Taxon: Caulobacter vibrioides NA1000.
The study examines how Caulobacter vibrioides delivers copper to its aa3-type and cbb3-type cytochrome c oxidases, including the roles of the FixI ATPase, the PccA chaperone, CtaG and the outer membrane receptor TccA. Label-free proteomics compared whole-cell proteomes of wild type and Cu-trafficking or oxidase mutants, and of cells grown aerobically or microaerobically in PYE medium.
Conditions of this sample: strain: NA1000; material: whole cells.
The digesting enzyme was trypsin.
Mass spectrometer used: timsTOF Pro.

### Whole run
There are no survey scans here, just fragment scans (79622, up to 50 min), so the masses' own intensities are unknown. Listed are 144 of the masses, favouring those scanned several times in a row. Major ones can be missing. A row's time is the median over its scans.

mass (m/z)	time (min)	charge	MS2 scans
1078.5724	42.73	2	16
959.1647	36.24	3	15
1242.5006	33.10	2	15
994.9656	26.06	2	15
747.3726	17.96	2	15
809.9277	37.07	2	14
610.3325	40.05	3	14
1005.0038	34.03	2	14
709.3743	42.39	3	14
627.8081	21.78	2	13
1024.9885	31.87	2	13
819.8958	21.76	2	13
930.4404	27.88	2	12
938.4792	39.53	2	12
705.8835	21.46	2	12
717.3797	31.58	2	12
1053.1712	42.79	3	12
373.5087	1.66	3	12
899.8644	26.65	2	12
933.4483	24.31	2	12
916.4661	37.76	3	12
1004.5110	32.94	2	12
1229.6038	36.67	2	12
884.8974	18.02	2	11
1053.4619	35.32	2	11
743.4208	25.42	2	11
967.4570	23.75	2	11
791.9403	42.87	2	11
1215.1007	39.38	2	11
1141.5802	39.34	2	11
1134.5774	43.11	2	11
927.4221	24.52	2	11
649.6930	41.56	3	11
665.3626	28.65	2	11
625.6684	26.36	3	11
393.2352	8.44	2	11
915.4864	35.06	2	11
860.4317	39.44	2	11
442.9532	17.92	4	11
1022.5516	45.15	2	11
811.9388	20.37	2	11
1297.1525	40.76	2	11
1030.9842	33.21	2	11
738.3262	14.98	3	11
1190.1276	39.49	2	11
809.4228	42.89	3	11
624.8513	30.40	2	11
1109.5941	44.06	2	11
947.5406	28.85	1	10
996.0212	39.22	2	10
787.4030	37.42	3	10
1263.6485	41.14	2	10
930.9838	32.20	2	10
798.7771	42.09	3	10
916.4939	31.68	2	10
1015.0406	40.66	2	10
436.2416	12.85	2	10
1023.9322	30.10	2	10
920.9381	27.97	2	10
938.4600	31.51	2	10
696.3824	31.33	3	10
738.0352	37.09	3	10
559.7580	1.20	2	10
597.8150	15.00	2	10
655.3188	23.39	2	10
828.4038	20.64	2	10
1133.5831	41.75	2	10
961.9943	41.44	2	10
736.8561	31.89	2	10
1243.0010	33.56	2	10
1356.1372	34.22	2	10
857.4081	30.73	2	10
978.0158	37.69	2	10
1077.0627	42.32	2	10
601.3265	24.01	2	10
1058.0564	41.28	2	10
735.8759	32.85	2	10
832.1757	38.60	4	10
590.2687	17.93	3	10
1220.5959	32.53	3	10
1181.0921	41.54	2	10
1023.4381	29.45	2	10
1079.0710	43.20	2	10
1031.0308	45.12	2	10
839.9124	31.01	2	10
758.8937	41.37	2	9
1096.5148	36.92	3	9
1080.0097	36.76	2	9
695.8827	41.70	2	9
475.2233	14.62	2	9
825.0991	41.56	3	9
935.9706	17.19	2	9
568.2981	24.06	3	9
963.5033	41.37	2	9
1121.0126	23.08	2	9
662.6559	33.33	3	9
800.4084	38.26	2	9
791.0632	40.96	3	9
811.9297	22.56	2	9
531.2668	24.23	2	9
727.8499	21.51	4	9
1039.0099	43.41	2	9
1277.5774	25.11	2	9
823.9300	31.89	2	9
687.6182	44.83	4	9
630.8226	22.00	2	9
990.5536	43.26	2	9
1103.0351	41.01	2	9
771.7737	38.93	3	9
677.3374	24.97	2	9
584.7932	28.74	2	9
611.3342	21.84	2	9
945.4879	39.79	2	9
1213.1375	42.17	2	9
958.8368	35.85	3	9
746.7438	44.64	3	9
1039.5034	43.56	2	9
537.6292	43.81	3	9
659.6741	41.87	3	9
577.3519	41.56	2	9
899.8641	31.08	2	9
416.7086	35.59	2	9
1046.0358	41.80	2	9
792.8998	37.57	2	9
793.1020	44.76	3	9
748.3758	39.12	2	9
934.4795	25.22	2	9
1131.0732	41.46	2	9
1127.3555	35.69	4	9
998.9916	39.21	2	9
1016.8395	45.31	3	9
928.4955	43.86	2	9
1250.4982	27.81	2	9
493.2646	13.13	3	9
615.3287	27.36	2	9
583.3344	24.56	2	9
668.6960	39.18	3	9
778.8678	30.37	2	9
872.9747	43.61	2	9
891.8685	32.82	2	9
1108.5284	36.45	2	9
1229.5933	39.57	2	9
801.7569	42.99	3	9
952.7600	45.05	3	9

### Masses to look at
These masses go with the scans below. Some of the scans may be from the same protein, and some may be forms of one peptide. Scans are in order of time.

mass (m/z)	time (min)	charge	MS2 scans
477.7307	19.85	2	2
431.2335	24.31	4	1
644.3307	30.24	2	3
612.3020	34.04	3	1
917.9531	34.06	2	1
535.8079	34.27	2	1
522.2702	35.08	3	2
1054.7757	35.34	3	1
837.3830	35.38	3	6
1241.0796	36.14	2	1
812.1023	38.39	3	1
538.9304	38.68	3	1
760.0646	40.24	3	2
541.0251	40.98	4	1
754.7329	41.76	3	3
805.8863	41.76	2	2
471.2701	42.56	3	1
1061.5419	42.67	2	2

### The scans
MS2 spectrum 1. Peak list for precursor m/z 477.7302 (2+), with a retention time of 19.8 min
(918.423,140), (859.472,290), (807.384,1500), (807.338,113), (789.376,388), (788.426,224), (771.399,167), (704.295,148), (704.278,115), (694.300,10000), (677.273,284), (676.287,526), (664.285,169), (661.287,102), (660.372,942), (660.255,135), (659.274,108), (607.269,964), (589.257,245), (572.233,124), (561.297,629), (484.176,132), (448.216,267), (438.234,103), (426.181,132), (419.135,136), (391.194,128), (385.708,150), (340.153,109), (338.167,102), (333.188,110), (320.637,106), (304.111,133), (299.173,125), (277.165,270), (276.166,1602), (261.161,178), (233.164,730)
Peak assignments:
y2 +TR: 276.166
y3 +D: 391.194
y5 +ES: 607.269
y6 +S: 694.300
y7 +L: 807.384
b2 +FL: 261.161
y5-H2O: 589.257
y6-H2O: 676.287
y6-NH3: 677.273
y7-H2O: 789.376
b6-H2O: 661.287
a2: 233.164
Possible peptides:
1. FLSESDTR [high, 99%]
Protein: Tas protein (CCNA_03777, A0A0H3CEA3)

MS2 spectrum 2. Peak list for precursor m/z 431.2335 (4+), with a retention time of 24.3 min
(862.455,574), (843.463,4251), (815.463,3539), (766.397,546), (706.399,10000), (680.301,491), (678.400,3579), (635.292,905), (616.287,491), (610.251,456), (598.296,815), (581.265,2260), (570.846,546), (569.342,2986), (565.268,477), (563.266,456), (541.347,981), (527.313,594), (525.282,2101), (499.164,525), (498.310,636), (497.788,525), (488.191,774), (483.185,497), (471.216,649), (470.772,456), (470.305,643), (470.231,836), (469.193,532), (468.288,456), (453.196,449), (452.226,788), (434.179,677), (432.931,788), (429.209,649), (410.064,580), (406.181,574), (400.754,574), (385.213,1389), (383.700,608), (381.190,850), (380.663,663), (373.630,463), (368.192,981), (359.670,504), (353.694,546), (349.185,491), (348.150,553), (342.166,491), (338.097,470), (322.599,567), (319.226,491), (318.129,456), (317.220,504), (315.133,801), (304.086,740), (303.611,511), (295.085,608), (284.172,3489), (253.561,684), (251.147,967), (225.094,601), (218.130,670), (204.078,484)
Peak assignments:
y2 +HK: 284.172
y4 +AD: 470.231
y5 +Q: 598.296
y7 +PA: 766.397
y7 2+: 383.700
b3 +RLD: 385.213
b4 +L: 498.310
b5 +A: 569.342
b6 +H: 706.399
b7 +H: 843.463
y3-H2O: 381.190
y4-H2O: 452.226
y5-NH3: 581.265
y8-NH3: 862.455
b3-NH3: 368.192
a5: 541.347
a7: 815.463
int. QAD: 315.133
Possible peptides:
1. RLDLAHHLPAQADHK [high, 99%]
Protein: Acetyl ornithine aminotransferase (CCNA_03233, A0A0H3CBV1)

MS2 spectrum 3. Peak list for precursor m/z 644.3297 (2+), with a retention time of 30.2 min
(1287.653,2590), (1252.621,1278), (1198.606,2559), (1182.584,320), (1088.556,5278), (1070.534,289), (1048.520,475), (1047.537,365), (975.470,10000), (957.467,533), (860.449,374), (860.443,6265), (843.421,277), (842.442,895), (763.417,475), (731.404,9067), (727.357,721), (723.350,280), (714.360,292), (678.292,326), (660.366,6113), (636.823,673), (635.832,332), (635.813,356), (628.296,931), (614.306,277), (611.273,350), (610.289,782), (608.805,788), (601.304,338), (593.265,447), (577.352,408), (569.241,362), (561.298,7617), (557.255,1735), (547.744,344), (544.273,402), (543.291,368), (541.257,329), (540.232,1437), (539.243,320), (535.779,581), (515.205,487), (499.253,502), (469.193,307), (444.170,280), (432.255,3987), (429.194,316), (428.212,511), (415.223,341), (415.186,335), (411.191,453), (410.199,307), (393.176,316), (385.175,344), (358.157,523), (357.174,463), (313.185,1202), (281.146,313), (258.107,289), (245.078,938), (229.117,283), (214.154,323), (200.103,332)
Peak assignments:
y4: 432.255
y5 +E: 561.298
y6 +V: 660.366
y7 +A: 731.404
y8 +E: 860.449
y9 +D: 975.470
y10 +I: 1088.556
y11 2+ +Q: 608.805
b2 +AQ: 200.103
b3 +I: 313.185
b4 +D: 428.212
b5 +E: 557.255
b6 +A: 628.296
b7 +V: 727.357
y5-H2O: 543.291
y5-NH3: 544.273
y8-H2O: 842.442
y8-NH3: 843.421
y9-H2O: 957.467
y10-H2O: 1070.534
y10-H2O 2+: 535.779
y11-H2O: 1198.606
b4-H2O: 410.199
b4-NH3: 411.191
b5-H2O: 539.243
b5-NH3: 540.232
b6-H2O: 610.289
b6-NH3: 611.273
precursor-NH3 2+: 635.813
precursor: 1287.653
int. ID: 229.117
int. DE: 245.078
int. QID: 357.174
int. IDEA: 429.194
Possible peptides:
1. AQIDEAVEGSLR [high, 99%]
Protein: Tas protein (CCNA_03777, A0A0H3CEA3)

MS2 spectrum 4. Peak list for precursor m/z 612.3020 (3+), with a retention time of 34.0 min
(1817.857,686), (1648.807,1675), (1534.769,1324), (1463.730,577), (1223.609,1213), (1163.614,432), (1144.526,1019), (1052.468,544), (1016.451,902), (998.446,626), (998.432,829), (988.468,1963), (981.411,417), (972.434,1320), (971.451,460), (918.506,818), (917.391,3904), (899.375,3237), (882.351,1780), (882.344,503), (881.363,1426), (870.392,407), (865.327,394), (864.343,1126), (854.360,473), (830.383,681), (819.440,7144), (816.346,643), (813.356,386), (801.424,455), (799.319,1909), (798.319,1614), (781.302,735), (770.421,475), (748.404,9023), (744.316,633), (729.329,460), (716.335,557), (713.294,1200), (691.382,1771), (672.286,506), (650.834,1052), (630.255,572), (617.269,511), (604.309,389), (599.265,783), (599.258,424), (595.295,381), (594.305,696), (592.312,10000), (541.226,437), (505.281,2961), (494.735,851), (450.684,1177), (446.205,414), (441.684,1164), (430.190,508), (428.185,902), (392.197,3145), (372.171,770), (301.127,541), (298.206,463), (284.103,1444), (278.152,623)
Peak assignments:
y2 +MK: 278.152
y4 +GG: 392.197
y5 +L: 505.281
y6 +S: 592.312
y7 +V: 691.382
y8 +G: 748.404
y9 +A: 819.440
y10 +V: 918.506
y13 +GST: 1163.614
y14 2+ +H: 650.834
y15 +Y: 1463.730
y16 +A: 1534.769
y17 +N: 1648.807
b2 +WN: 301.127
b3 +A: 372.171
b5 +YH: 672.286
b7 +GS: 816.346
b8 +T: 917.391
b9 +V: 1016.451
b11 +AG: 1144.526
y9-H2O: 801.424
b2-NH3: 284.103
b7-H2O: 798.319
b7-NH3: 799.319
b8-H2O: 899.375
b8-NH3 2+: 450.684
b9-H2O: 998.446
a9: 988.468
Possible peptides:
1. WNAYHGSTVAGVSLGGMK [high, 99%]
Protein: Acetyl ornithine aminotransferase (CCNA_03233, A0A0H3CBV1)

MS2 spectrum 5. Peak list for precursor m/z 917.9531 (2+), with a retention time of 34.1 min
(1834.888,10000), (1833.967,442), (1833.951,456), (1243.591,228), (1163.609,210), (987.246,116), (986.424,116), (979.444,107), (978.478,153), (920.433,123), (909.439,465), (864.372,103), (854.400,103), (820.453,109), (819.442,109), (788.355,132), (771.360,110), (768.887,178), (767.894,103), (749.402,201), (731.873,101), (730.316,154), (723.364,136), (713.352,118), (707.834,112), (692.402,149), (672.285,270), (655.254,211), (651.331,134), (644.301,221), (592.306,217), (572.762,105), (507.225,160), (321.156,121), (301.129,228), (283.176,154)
The same neutral mass as scan 4, at another charge and at about the same time. Recurring here: scan 4's b2, b5, y6, y9 and y13.
Peak assignments:
y6: 592.306
y9 +AGV: 819.442
y13: 1163.609
y16 2+ +AYH: 767.894
b2 +WN: 301.129
b5 +AYH: 672.285
b11 2+: 572.762
b12 +V: 1243.591
y15-H2O 2+: 723.364
b5-NH3: 655.254
b14-H2O 2+: 713.352
precursor-NH3 2+: 909.439
precursor: 1834.888
Possible peptides:
1. WNAYHGSTVAGVSLGGMK [fairly high, 90%]
Protein: Acetyl ornithine aminotransferase (CCNA_03233, A0A0H3CBV1)

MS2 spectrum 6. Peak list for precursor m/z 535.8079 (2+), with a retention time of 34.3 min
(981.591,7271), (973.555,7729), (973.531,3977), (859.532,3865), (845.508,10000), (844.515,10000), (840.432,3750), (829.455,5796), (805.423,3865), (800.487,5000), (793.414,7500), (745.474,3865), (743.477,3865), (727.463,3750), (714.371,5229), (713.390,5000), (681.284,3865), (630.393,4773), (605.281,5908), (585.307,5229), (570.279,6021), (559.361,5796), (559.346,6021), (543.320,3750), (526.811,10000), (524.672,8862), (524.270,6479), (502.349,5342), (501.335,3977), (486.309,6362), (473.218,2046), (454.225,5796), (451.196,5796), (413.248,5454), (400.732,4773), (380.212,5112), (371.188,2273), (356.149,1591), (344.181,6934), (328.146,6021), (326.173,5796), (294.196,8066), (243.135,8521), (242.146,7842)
Peak assignments:
y4: 501.335
y5 +E: 630.393
y6 +I: 743.477
y7 +T: 844.515
y8 +E: 973.555
b3 +PET: 328.146
b5 +IE: 570.279
b7-H2O: 793.414
precursor-H2O 2+: 526.811
int. ETI-H2O: 326.173
int. ETI: 344.181
Possible peptides:
1. PETIEIQLK [high, 99%]
Protein: PadR-family transcriptional regulator (CCNA_03519, A0A0H3CBT0)

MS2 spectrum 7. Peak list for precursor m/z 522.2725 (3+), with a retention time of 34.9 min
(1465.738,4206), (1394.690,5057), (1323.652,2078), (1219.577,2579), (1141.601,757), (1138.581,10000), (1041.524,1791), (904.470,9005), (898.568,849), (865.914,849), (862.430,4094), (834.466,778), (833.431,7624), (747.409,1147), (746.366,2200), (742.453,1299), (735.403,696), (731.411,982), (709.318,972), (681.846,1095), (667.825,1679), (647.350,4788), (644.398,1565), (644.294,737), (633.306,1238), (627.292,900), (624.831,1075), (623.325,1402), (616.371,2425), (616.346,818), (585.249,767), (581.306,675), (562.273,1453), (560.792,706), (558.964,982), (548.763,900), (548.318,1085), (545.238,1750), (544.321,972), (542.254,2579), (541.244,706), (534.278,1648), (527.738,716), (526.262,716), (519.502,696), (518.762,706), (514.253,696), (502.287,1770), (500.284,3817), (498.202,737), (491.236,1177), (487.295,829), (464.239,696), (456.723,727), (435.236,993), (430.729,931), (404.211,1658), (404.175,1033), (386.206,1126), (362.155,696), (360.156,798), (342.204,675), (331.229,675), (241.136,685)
Peak assignments:
y4: 500.284
y5 +F: 647.350
y6 +W: 833.431
y7 +A: 904.470
y8 +H: 1041.524
y9 +P: 1138.581
y11 +AN: 1323.652
y12 +A: 1394.690
y13 +A: 1465.738
y3-NH3: 386.206
y9-H2O 2+: 560.792
int. HAWF: 542.254
Possible peptides:
1. VAAANPHAWFPVER [high, 99%]
Protein: Acetyl-coenzyme A synthetase (CCNA_02045, A0A0H3C820)

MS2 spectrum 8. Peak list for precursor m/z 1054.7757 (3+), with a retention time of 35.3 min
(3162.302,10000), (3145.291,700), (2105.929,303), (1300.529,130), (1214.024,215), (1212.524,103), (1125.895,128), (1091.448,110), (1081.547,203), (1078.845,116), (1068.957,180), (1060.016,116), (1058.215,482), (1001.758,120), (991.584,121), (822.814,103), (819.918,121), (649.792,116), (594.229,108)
Peak assignments:
y19 2+: 1068.957
y21 2+ +TW: 1212.524
precursor: 3162.302
Possible peptides:
1. C(cam)C(cam)LGTM(ox)TWGSQNTEAEAHEQMDYALSR [low, 60%]
Protein: Tas protein (CCNA_03777, A0A0H3CEA3), if the peptide is right

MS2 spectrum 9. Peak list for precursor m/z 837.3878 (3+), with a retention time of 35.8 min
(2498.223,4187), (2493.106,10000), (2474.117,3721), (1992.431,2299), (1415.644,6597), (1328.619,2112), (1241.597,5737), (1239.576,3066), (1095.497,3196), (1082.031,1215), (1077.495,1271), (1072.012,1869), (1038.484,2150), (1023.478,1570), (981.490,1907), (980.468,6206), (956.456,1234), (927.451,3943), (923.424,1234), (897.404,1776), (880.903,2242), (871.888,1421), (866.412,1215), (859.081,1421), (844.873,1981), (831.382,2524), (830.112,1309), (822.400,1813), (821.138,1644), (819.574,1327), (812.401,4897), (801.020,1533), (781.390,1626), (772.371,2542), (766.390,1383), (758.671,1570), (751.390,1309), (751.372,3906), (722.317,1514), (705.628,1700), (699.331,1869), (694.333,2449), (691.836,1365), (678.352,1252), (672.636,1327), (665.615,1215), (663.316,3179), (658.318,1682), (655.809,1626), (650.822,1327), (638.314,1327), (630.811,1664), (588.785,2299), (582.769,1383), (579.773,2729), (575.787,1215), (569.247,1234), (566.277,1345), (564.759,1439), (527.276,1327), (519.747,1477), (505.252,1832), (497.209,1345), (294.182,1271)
Peak assignments:
y6: 751.372
y7 +A: 822.400
y9 +SE: 1038.484
y9 2+: 519.747
y10 +G: 1095.497
b9: 980.468
b11 +FN: 1241.597
b12 +S: 1328.619
b13 +S: 1415.644
b16 2+ +GSE: 844.873
y10-H2O: 1077.495
y11-H2O 2+: 582.769
b12-H2O 2+: 655.809
b13-H2O 2+: 699.331
b17-NH3 2+: 871.888
precursor-H2O 3+: 831.382
Possible peptides:
1. MGGHLTHVFFNSSGSEANDTVFR [fairly high, 90%]
Protein: Acetyl ornithine aminotransferase (CCNA_03233, A0A0H3CBV1)

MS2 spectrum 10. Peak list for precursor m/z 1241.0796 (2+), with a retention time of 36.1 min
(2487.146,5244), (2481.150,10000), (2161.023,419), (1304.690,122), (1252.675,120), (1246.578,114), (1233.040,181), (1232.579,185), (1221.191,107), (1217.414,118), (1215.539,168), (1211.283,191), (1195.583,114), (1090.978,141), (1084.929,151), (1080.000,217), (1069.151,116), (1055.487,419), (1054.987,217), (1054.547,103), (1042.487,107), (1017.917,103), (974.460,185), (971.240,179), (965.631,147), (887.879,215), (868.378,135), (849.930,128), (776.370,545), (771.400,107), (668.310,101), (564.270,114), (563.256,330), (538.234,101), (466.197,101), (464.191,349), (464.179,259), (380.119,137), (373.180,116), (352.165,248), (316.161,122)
Peak assignments:
y3 +C(cam)ER: 464.191
y4 +V: 563.256
y6 +NV: 776.370
y19 2+: 1054.987
b3 +WSV: 373.180
precursor-NH3 2+: 1232.579
precursor: 2481.150
y19 2+ M+1: 1055.487
Possible peptides:
1. WSVYTETGGNSPQQAVNVVC(cam)ER [low, 60%]
Protein: Acetyl-coenzyme A synthetase (CCNA_02045, A0A0H3C820), if the peptide is right

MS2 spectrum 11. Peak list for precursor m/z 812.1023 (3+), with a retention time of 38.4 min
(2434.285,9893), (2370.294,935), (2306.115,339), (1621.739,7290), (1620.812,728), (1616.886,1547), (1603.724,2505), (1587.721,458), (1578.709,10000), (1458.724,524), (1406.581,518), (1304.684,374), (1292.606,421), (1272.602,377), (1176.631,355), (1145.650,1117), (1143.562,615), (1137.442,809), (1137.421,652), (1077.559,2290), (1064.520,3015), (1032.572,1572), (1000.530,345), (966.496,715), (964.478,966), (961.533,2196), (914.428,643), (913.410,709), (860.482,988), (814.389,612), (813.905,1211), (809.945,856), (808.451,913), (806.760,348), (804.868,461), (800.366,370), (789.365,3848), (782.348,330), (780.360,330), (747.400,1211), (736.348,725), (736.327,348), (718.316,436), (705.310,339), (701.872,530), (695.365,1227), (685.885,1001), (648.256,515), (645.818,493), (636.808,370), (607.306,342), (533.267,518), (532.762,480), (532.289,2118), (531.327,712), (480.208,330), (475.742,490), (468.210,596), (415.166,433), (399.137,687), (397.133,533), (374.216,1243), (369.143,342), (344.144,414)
Peak assignments:
y4: 531.327
y6 +TD: 747.400
y7 +I: 860.482
y8 +T: 961.533
y9 +A: 1032.572
y10 +L: 1145.650
y12 2+ +PQ: 685.885
b5: 607.306
b6 +E: 736.348
b8 2+ +IT: 475.742
b9 +N: 1064.520
b9 2+: 532.762
b12 2+ +PQL: 701.872
b10-H2O: 1143.562
b11-NH3: 1272.602
b11-NH3 2+: 636.808
precursor: 2434.285
int. DLD: 344.144
b9 2+ M+1: 533.267
Possible peptides:
1. RVM(ox)FGEITNPQLATITDLDKR [high, 99%]
Protein: NADH-quinone oxidoreductase chain M (nuoM, A0A0H3C7Z6)

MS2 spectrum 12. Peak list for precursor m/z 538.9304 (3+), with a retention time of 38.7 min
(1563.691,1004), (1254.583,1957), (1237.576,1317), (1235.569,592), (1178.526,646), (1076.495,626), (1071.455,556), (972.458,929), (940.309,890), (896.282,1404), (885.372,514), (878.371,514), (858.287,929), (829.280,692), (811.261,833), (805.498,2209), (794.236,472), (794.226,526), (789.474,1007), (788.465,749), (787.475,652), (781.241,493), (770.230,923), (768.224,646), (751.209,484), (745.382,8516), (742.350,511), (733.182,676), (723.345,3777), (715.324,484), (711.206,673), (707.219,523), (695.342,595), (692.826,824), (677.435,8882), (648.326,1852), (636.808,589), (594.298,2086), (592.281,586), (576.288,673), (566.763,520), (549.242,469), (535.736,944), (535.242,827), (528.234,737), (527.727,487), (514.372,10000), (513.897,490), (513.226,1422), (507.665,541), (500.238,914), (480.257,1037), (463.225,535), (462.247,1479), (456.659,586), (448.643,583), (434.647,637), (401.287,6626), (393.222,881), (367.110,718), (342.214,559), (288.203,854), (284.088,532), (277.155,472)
Peak assignments:
y4: 462.247
y5 +W: 648.326
y6 +P: 745.382
b4: 393.222
b5 +S: 480.257
b6 +N: 594.298
b7 +E: 723.345
b6-H2O: 576.288
a7: 695.342
Possible peptides:
1. HVGVSNEFPWGVMR [high, 99%]
Protein: Tas protein (CCNA_03777, A0A0H3CEA3)

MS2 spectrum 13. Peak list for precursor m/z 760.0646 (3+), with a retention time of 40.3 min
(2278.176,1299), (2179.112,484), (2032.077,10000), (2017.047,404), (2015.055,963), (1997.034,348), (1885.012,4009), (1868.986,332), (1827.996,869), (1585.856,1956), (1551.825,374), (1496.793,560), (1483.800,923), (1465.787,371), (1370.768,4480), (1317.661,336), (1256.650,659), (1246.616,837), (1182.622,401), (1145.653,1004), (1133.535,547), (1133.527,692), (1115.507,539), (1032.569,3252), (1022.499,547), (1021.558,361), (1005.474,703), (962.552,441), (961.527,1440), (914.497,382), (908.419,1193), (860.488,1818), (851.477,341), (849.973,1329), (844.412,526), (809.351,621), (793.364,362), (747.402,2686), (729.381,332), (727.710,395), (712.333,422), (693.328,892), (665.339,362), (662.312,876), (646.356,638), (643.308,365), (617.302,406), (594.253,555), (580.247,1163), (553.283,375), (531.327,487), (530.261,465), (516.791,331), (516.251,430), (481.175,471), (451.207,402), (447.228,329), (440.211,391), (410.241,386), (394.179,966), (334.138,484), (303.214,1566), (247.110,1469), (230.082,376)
Against scan 11, this peptide measures about 156.11 Da lighter. Recurring here: scan 11's y4, y6, y7, y8, y9 and y10. Moved by the same mass: scan 11's b6 to 580.247 (b5 here), b9 to 908.419 (b8 here).
Peak assignments:
y2 +KR: 303.214
y4 +LD: 531.327
y5 +D: 646.356
y6 +T: 747.402
y7 +I: 860.488
y8 +T: 961.527
y9 +A: 1032.569
y9 2+: 516.791
y10 +L: 1145.653
y12 +PQ: 1370.768
y14 +TN: 1585.856
y15 2+ +I: 849.973
y16 +E: 1827.996
y16 2+: 914.497
y17 +G: 1885.012
y18 +F: 2032.077
y19 +M(ox): 2179.112
b2 +VM(ox): 247.110
b3 +F: 394.179
b4 +G: 451.207
b5 +E: 580.247
b6 +I: 693.328
b8 +TN: 908.419
b9 +P: 1005.474
b10 +Q: 1133.527
b11 +L: 1246.616
b12 +A: 1317.661
y6-H2O: 729.381
y18-NH3: 2015.055
b10-H2O: 1115.507
b11-CH4SO: 1182.622
a6: 665.339
precursor: 2278.176
int. FGE: 334.138
int. PQLA: 410.241
int. FGEI: 447.228
int. M(ox)FGE: 481.175
Possible peptides:
1. VM(ox)FGEITNPQLATITDLDKR [high, 99%]
Protein: NADH-quinone oxidoreductase chain M (nuoM, A0A0H3C7Z6)

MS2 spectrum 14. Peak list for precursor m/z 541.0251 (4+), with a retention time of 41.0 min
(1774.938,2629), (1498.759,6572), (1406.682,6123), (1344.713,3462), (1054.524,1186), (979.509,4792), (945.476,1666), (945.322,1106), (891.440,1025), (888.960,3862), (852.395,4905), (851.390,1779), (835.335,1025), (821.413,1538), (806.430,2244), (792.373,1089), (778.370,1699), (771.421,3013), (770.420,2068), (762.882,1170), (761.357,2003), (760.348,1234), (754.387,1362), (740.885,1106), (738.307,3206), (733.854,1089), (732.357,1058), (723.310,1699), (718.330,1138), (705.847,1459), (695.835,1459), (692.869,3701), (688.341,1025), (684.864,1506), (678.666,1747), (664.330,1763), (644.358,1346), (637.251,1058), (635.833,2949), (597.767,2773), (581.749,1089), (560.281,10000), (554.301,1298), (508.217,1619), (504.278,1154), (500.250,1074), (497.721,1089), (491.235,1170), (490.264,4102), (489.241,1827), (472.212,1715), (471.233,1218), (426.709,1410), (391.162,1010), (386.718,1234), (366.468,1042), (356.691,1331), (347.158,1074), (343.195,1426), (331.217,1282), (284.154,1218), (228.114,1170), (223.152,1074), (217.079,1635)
Peak assignments:
y2 +RR: 331.217
y7: 979.509
y7 2+: 490.264
y8 2+ +Q: 554.301
y9 2+ +Y: 635.833
y11 +DL: 1498.759
y11 3+: 500.250
y12 2+ +L: 806.430
y13 +Y: 1774.938
y14 2+ +D: 945.476
y15 3+ +T: 664.330
b7: 778.370
b8 +L: 891.440
b9 +Y: 1054.524
y11-H2O 2+: 740.885
b7-H2O: 760.348
Possible peptides:
1. LGTDYLDLYQLHWPDRR [high, 99%]
Protein: Tas protein (CCNA_03777, A0A0H3CEA3)

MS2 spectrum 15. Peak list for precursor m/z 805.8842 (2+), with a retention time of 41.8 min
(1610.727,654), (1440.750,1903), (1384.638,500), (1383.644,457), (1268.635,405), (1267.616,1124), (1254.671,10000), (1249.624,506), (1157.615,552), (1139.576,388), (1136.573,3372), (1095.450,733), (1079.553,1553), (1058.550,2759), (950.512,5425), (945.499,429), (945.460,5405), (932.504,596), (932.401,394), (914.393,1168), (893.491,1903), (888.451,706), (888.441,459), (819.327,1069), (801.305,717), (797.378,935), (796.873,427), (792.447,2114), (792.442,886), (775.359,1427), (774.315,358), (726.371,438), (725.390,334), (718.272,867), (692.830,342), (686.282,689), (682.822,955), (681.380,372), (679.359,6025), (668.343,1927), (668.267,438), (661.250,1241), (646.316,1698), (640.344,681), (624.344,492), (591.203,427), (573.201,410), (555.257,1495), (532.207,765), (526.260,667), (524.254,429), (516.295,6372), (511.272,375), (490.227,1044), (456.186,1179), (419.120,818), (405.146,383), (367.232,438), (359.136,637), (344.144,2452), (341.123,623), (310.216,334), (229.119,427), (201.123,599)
Peak assignments:
y4: 516.295
y5 +Y: 679.359
y6 +I: 792.442
y7 +T: 893.491
y8 +G: 950.512
y9 +E: 1079.553
y10 +G: 1136.573
y11 +M: 1267.616
b2 +DI: 229.119
b3 +D: 344.144
b5 +MG: 532.207
b6 +E: 661.250
b7 +G: 718.272
b9 +TI: 932.401
y8-H2O: 932.504
y12-H2O 2+: 682.822
b8-H2O: 801.305
b9-H2O: 914.393
a2: 201.123
precursor-H2O 2+: 796.873
Possible peptides:
1. DIDMGEGTIYPLMR [high, 99%]
Protein: PadR-family transcriptional regulator (CCNA_03519, A0A0H3CBT0)

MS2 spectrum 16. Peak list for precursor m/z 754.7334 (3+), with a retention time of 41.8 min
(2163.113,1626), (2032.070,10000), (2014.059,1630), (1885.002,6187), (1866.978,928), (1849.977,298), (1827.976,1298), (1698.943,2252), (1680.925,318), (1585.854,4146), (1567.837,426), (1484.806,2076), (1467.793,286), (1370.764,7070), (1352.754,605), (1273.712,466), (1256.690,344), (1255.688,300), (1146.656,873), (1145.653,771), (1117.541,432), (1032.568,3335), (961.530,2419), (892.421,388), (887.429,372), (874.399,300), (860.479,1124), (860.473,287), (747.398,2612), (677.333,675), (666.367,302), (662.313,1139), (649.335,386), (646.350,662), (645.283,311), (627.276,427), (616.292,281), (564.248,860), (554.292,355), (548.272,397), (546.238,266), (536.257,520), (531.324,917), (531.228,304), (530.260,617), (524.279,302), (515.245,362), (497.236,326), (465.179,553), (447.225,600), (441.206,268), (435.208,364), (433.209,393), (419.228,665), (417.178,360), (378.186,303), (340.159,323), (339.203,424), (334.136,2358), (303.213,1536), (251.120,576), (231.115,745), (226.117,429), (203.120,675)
Compared with scan 13, the neutral mass is about 15.99 Da lighter. The peaks in common include scan 13's y8, y9, y10, y12, y14, y16, y17 and y18. Moved by the same mass: scan 13's b2 to 231.115, b3 to 378.186, b4 to 435.208, b5 to 564.248, b6 to 677.333.
Peak assignments:
y2 +KR: 303.213
y4 +LD: 531.324
y5 +D: 646.350
y6 +T: 747.398
y7 +I: 860.479
y8 +T: 961.530
y9 +A: 1032.568
y10 +L: 1145.653
y11 +Q: 1273.712
y12 +P: 1370.764
y13 +N: 1484.806
y14 +T: 1585.854
y15 +I: 1698.943
y16 +E: 1827.976
y17 +G: 1885.002
y18 +F: 2032.070
y19 +M: 2163.113
b2 +VM: 231.115
b3 +F: 378.186
b4 +G: 435.208
b5 +E: 564.248
b6 +I: 677.333
b8 +TN: 892.421
b10 +PQ: 1117.541
y11-NH3: 1256.690
y12-H2O: 1352.754
y14-H2O: 1567.837
y15-H2O: 1680.925
y17-H2O: 1866.978
y18-H2O: 2014.059
b5-H2O: 546.238
a2: 203.120
a5: 536.257
a6: 649.335
int. PQ: 226.117
int. PQL: 339.203
int. NPQ: 340.159
int. TNPQ: 441.206
int. FGEI: 447.225
int. MFGE: 465.179
y10 M+1: 1146.656
Possible peptides:
1. VMFGEITNPQLATITDLDKR [high, 99%]
Protein: NADH-quinone oxidoreductase chain M (nuoM, A0A0H3C7Z6)

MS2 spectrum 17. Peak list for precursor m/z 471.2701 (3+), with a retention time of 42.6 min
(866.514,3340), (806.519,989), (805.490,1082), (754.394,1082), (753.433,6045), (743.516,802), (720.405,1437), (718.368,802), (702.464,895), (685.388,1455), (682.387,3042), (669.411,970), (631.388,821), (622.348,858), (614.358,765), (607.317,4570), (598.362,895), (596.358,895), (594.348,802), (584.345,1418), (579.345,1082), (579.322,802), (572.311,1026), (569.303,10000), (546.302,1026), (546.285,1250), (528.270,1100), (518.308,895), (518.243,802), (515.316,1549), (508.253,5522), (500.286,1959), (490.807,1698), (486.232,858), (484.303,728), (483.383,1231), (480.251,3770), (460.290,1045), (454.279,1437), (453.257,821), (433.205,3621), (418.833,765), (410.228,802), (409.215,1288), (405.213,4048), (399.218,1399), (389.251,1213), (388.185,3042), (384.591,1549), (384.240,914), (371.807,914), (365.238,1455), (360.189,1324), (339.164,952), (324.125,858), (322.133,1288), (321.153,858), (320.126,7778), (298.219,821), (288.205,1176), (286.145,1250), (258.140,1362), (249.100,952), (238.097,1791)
Peak assignments:
y4: 454.279
y5 +D: 569.303
y6 +L: 682.387
y7 +A: 753.433
y8 +L: 866.514
b3 +FGD: 320.126
b4 +I: 433.205
b5 +L: 546.285
a4: 405.213
Possible peptides:
1. FGDILLALDAHVK [high, 99%]
Protein: Tas protein (CCNA_03777, A0A0H3CEA3)

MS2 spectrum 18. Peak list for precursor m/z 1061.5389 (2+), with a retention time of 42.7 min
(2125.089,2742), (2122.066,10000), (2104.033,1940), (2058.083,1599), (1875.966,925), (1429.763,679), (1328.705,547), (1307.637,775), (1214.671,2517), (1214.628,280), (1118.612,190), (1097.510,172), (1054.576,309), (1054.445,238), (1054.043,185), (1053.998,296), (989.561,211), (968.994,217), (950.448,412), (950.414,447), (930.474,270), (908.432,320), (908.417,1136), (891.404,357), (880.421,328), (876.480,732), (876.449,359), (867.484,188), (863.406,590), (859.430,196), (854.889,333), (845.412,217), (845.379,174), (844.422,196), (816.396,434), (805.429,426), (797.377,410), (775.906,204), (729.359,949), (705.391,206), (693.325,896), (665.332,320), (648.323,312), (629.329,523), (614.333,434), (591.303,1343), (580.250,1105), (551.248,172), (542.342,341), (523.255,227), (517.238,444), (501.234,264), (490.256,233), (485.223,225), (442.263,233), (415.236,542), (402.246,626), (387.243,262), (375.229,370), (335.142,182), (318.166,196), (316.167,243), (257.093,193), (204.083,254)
Compared with scan 13, the neutral mass is about 156.11 Da lighter. The peaks in common include scan 13's b5, b6 and b8. Moved by the same mass: that scan's y4 to 375.229 (y3 here), y5 to 490.256 (y4 here), y6 to 591.303 (y5 here), y8 to 805.429 (y7 here), y9 to 876.480 (y8 here).
Peak assignments:
y3 +LDK: 375.229
y4 +D: 490.256
y5 +T: 591.303
y7 +TI: 805.429
y8 +A: 876.480
y9 +L: 989.561
y11 +PQ: 1214.671
y12 +N: 1328.705
y13 +T: 1429.763
y17: 1875.966
b5: 580.250
b6 +I: 693.325
b8 +TN: 908.417
y8-NH3: 859.430
b8-CH4SO: 844.422
b8-NH3: 891.404
Possible peptides:
1. VM(ox)FGEITNPQLATITDLDK [high, 99%]
Protein: NADH-quinone oxidoreductase chain M (nuoM, A0A0H3C7Z6)
Another precursor seems to contribute: MALVAQDSPLFSGSAMDNIR [z=2] - y3 402.246, b6 614.333, b8 816.396, y8 863.406, y9 950.448, y10 1097.510

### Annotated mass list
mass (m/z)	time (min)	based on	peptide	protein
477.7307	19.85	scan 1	FLSESDTR	Tas protein (A0A0H3CEA3)
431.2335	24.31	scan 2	RLDLAHHLPAQADHK	Acetyl ornithine aminotransferase (A0A0H3CBV1)
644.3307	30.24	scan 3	AQIDEAVEGSLR	Tas protein (A0A0H3CEA3)
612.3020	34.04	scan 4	WNAYHGSTVAGVSLGGMK	Acetyl ornithine aminotransferase (A0A0H3CBV1)
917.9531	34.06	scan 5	WNAYHGSTVAGVSLGGMK	Acetyl ornithine aminotransferase (A0A0H3CBV1)
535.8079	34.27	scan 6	PETIEIQLK	PadR-family transcriptional regulator (A0A0H3CBT0)
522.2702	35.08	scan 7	VAAANPHAWFPVER	Acetyl-coenzyme A synthetase (A0A0H3C820)
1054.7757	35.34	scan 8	C(cam)C(cam)LGTM(ox)TWGSQNTEAEAHEQMDYALSR (uncertain)	Tas protein (A0A0H3CEA3), if the peptide is right
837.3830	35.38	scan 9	MGGHLTHVFFNSSGSEANDTVFR	Acetyl ornithine aminotransferase (A0A0H3CBV1)
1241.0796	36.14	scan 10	WSVYTETGGNSPQQAVNVVC(cam)ER (uncertain)	Acetyl-coenzyme A synthetase (A0A0H3C820), if the peptide is right
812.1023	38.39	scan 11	RVM(ox)FGEITNPQLATITDLDKR	nuoM
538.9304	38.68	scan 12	HVGVSNEFPWGVMR	Tas protein (A0A0H3CEA3)
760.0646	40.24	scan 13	VM(ox)FGEITNPQLATITDLDKR	nuoM
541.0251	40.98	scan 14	LGTDYLDLYQLHWPDRR	Tas protein (A0A0H3CEA3)
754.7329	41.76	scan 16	VMFGEITNPQLATITDLDKR	nuoM
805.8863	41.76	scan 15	DIDMGEGTIYPLMR	PadR-family transcriptional regulator (A0A0H3CBT0)
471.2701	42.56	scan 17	FGDILLALDAHVK	Tas protein (A0A0H3CEA3)
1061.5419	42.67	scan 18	VM(ox)FGEITNPQLATITDLDK	nuoM

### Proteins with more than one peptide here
- Scans 1, 3, 12, 14 and 17: 5 peptides of Tas protein (CCNA_03777, A0A0H3CEA3). These scans cover residues 113-124, 126-142, 161-173 and 179-200 of its 350 residues. Scan 8 may belong here too.
- Scans 2, 4, 5 and 9: 3 peptides of Acetyl ornithine aminotransferase (CCNA_03233, A0A0H3CBV1). These scans cover residues 15-29, 111-133 and 154-171 of its 467 residues.
- Scans 6 and 15: 2 peptides of PadR-family transcriptional regulator (CCNA_03519, A0A0H3CBT0). These scans cover residues 2-10 and 39-52 of its 108 residues.
- Scans 11, 13, 16 and 18: 3 peptides of NADH-quinone oxidoreductase chain M (nuoM, A0A0H3C7Z6). These scans cover residues 437-457 of its 500 residues.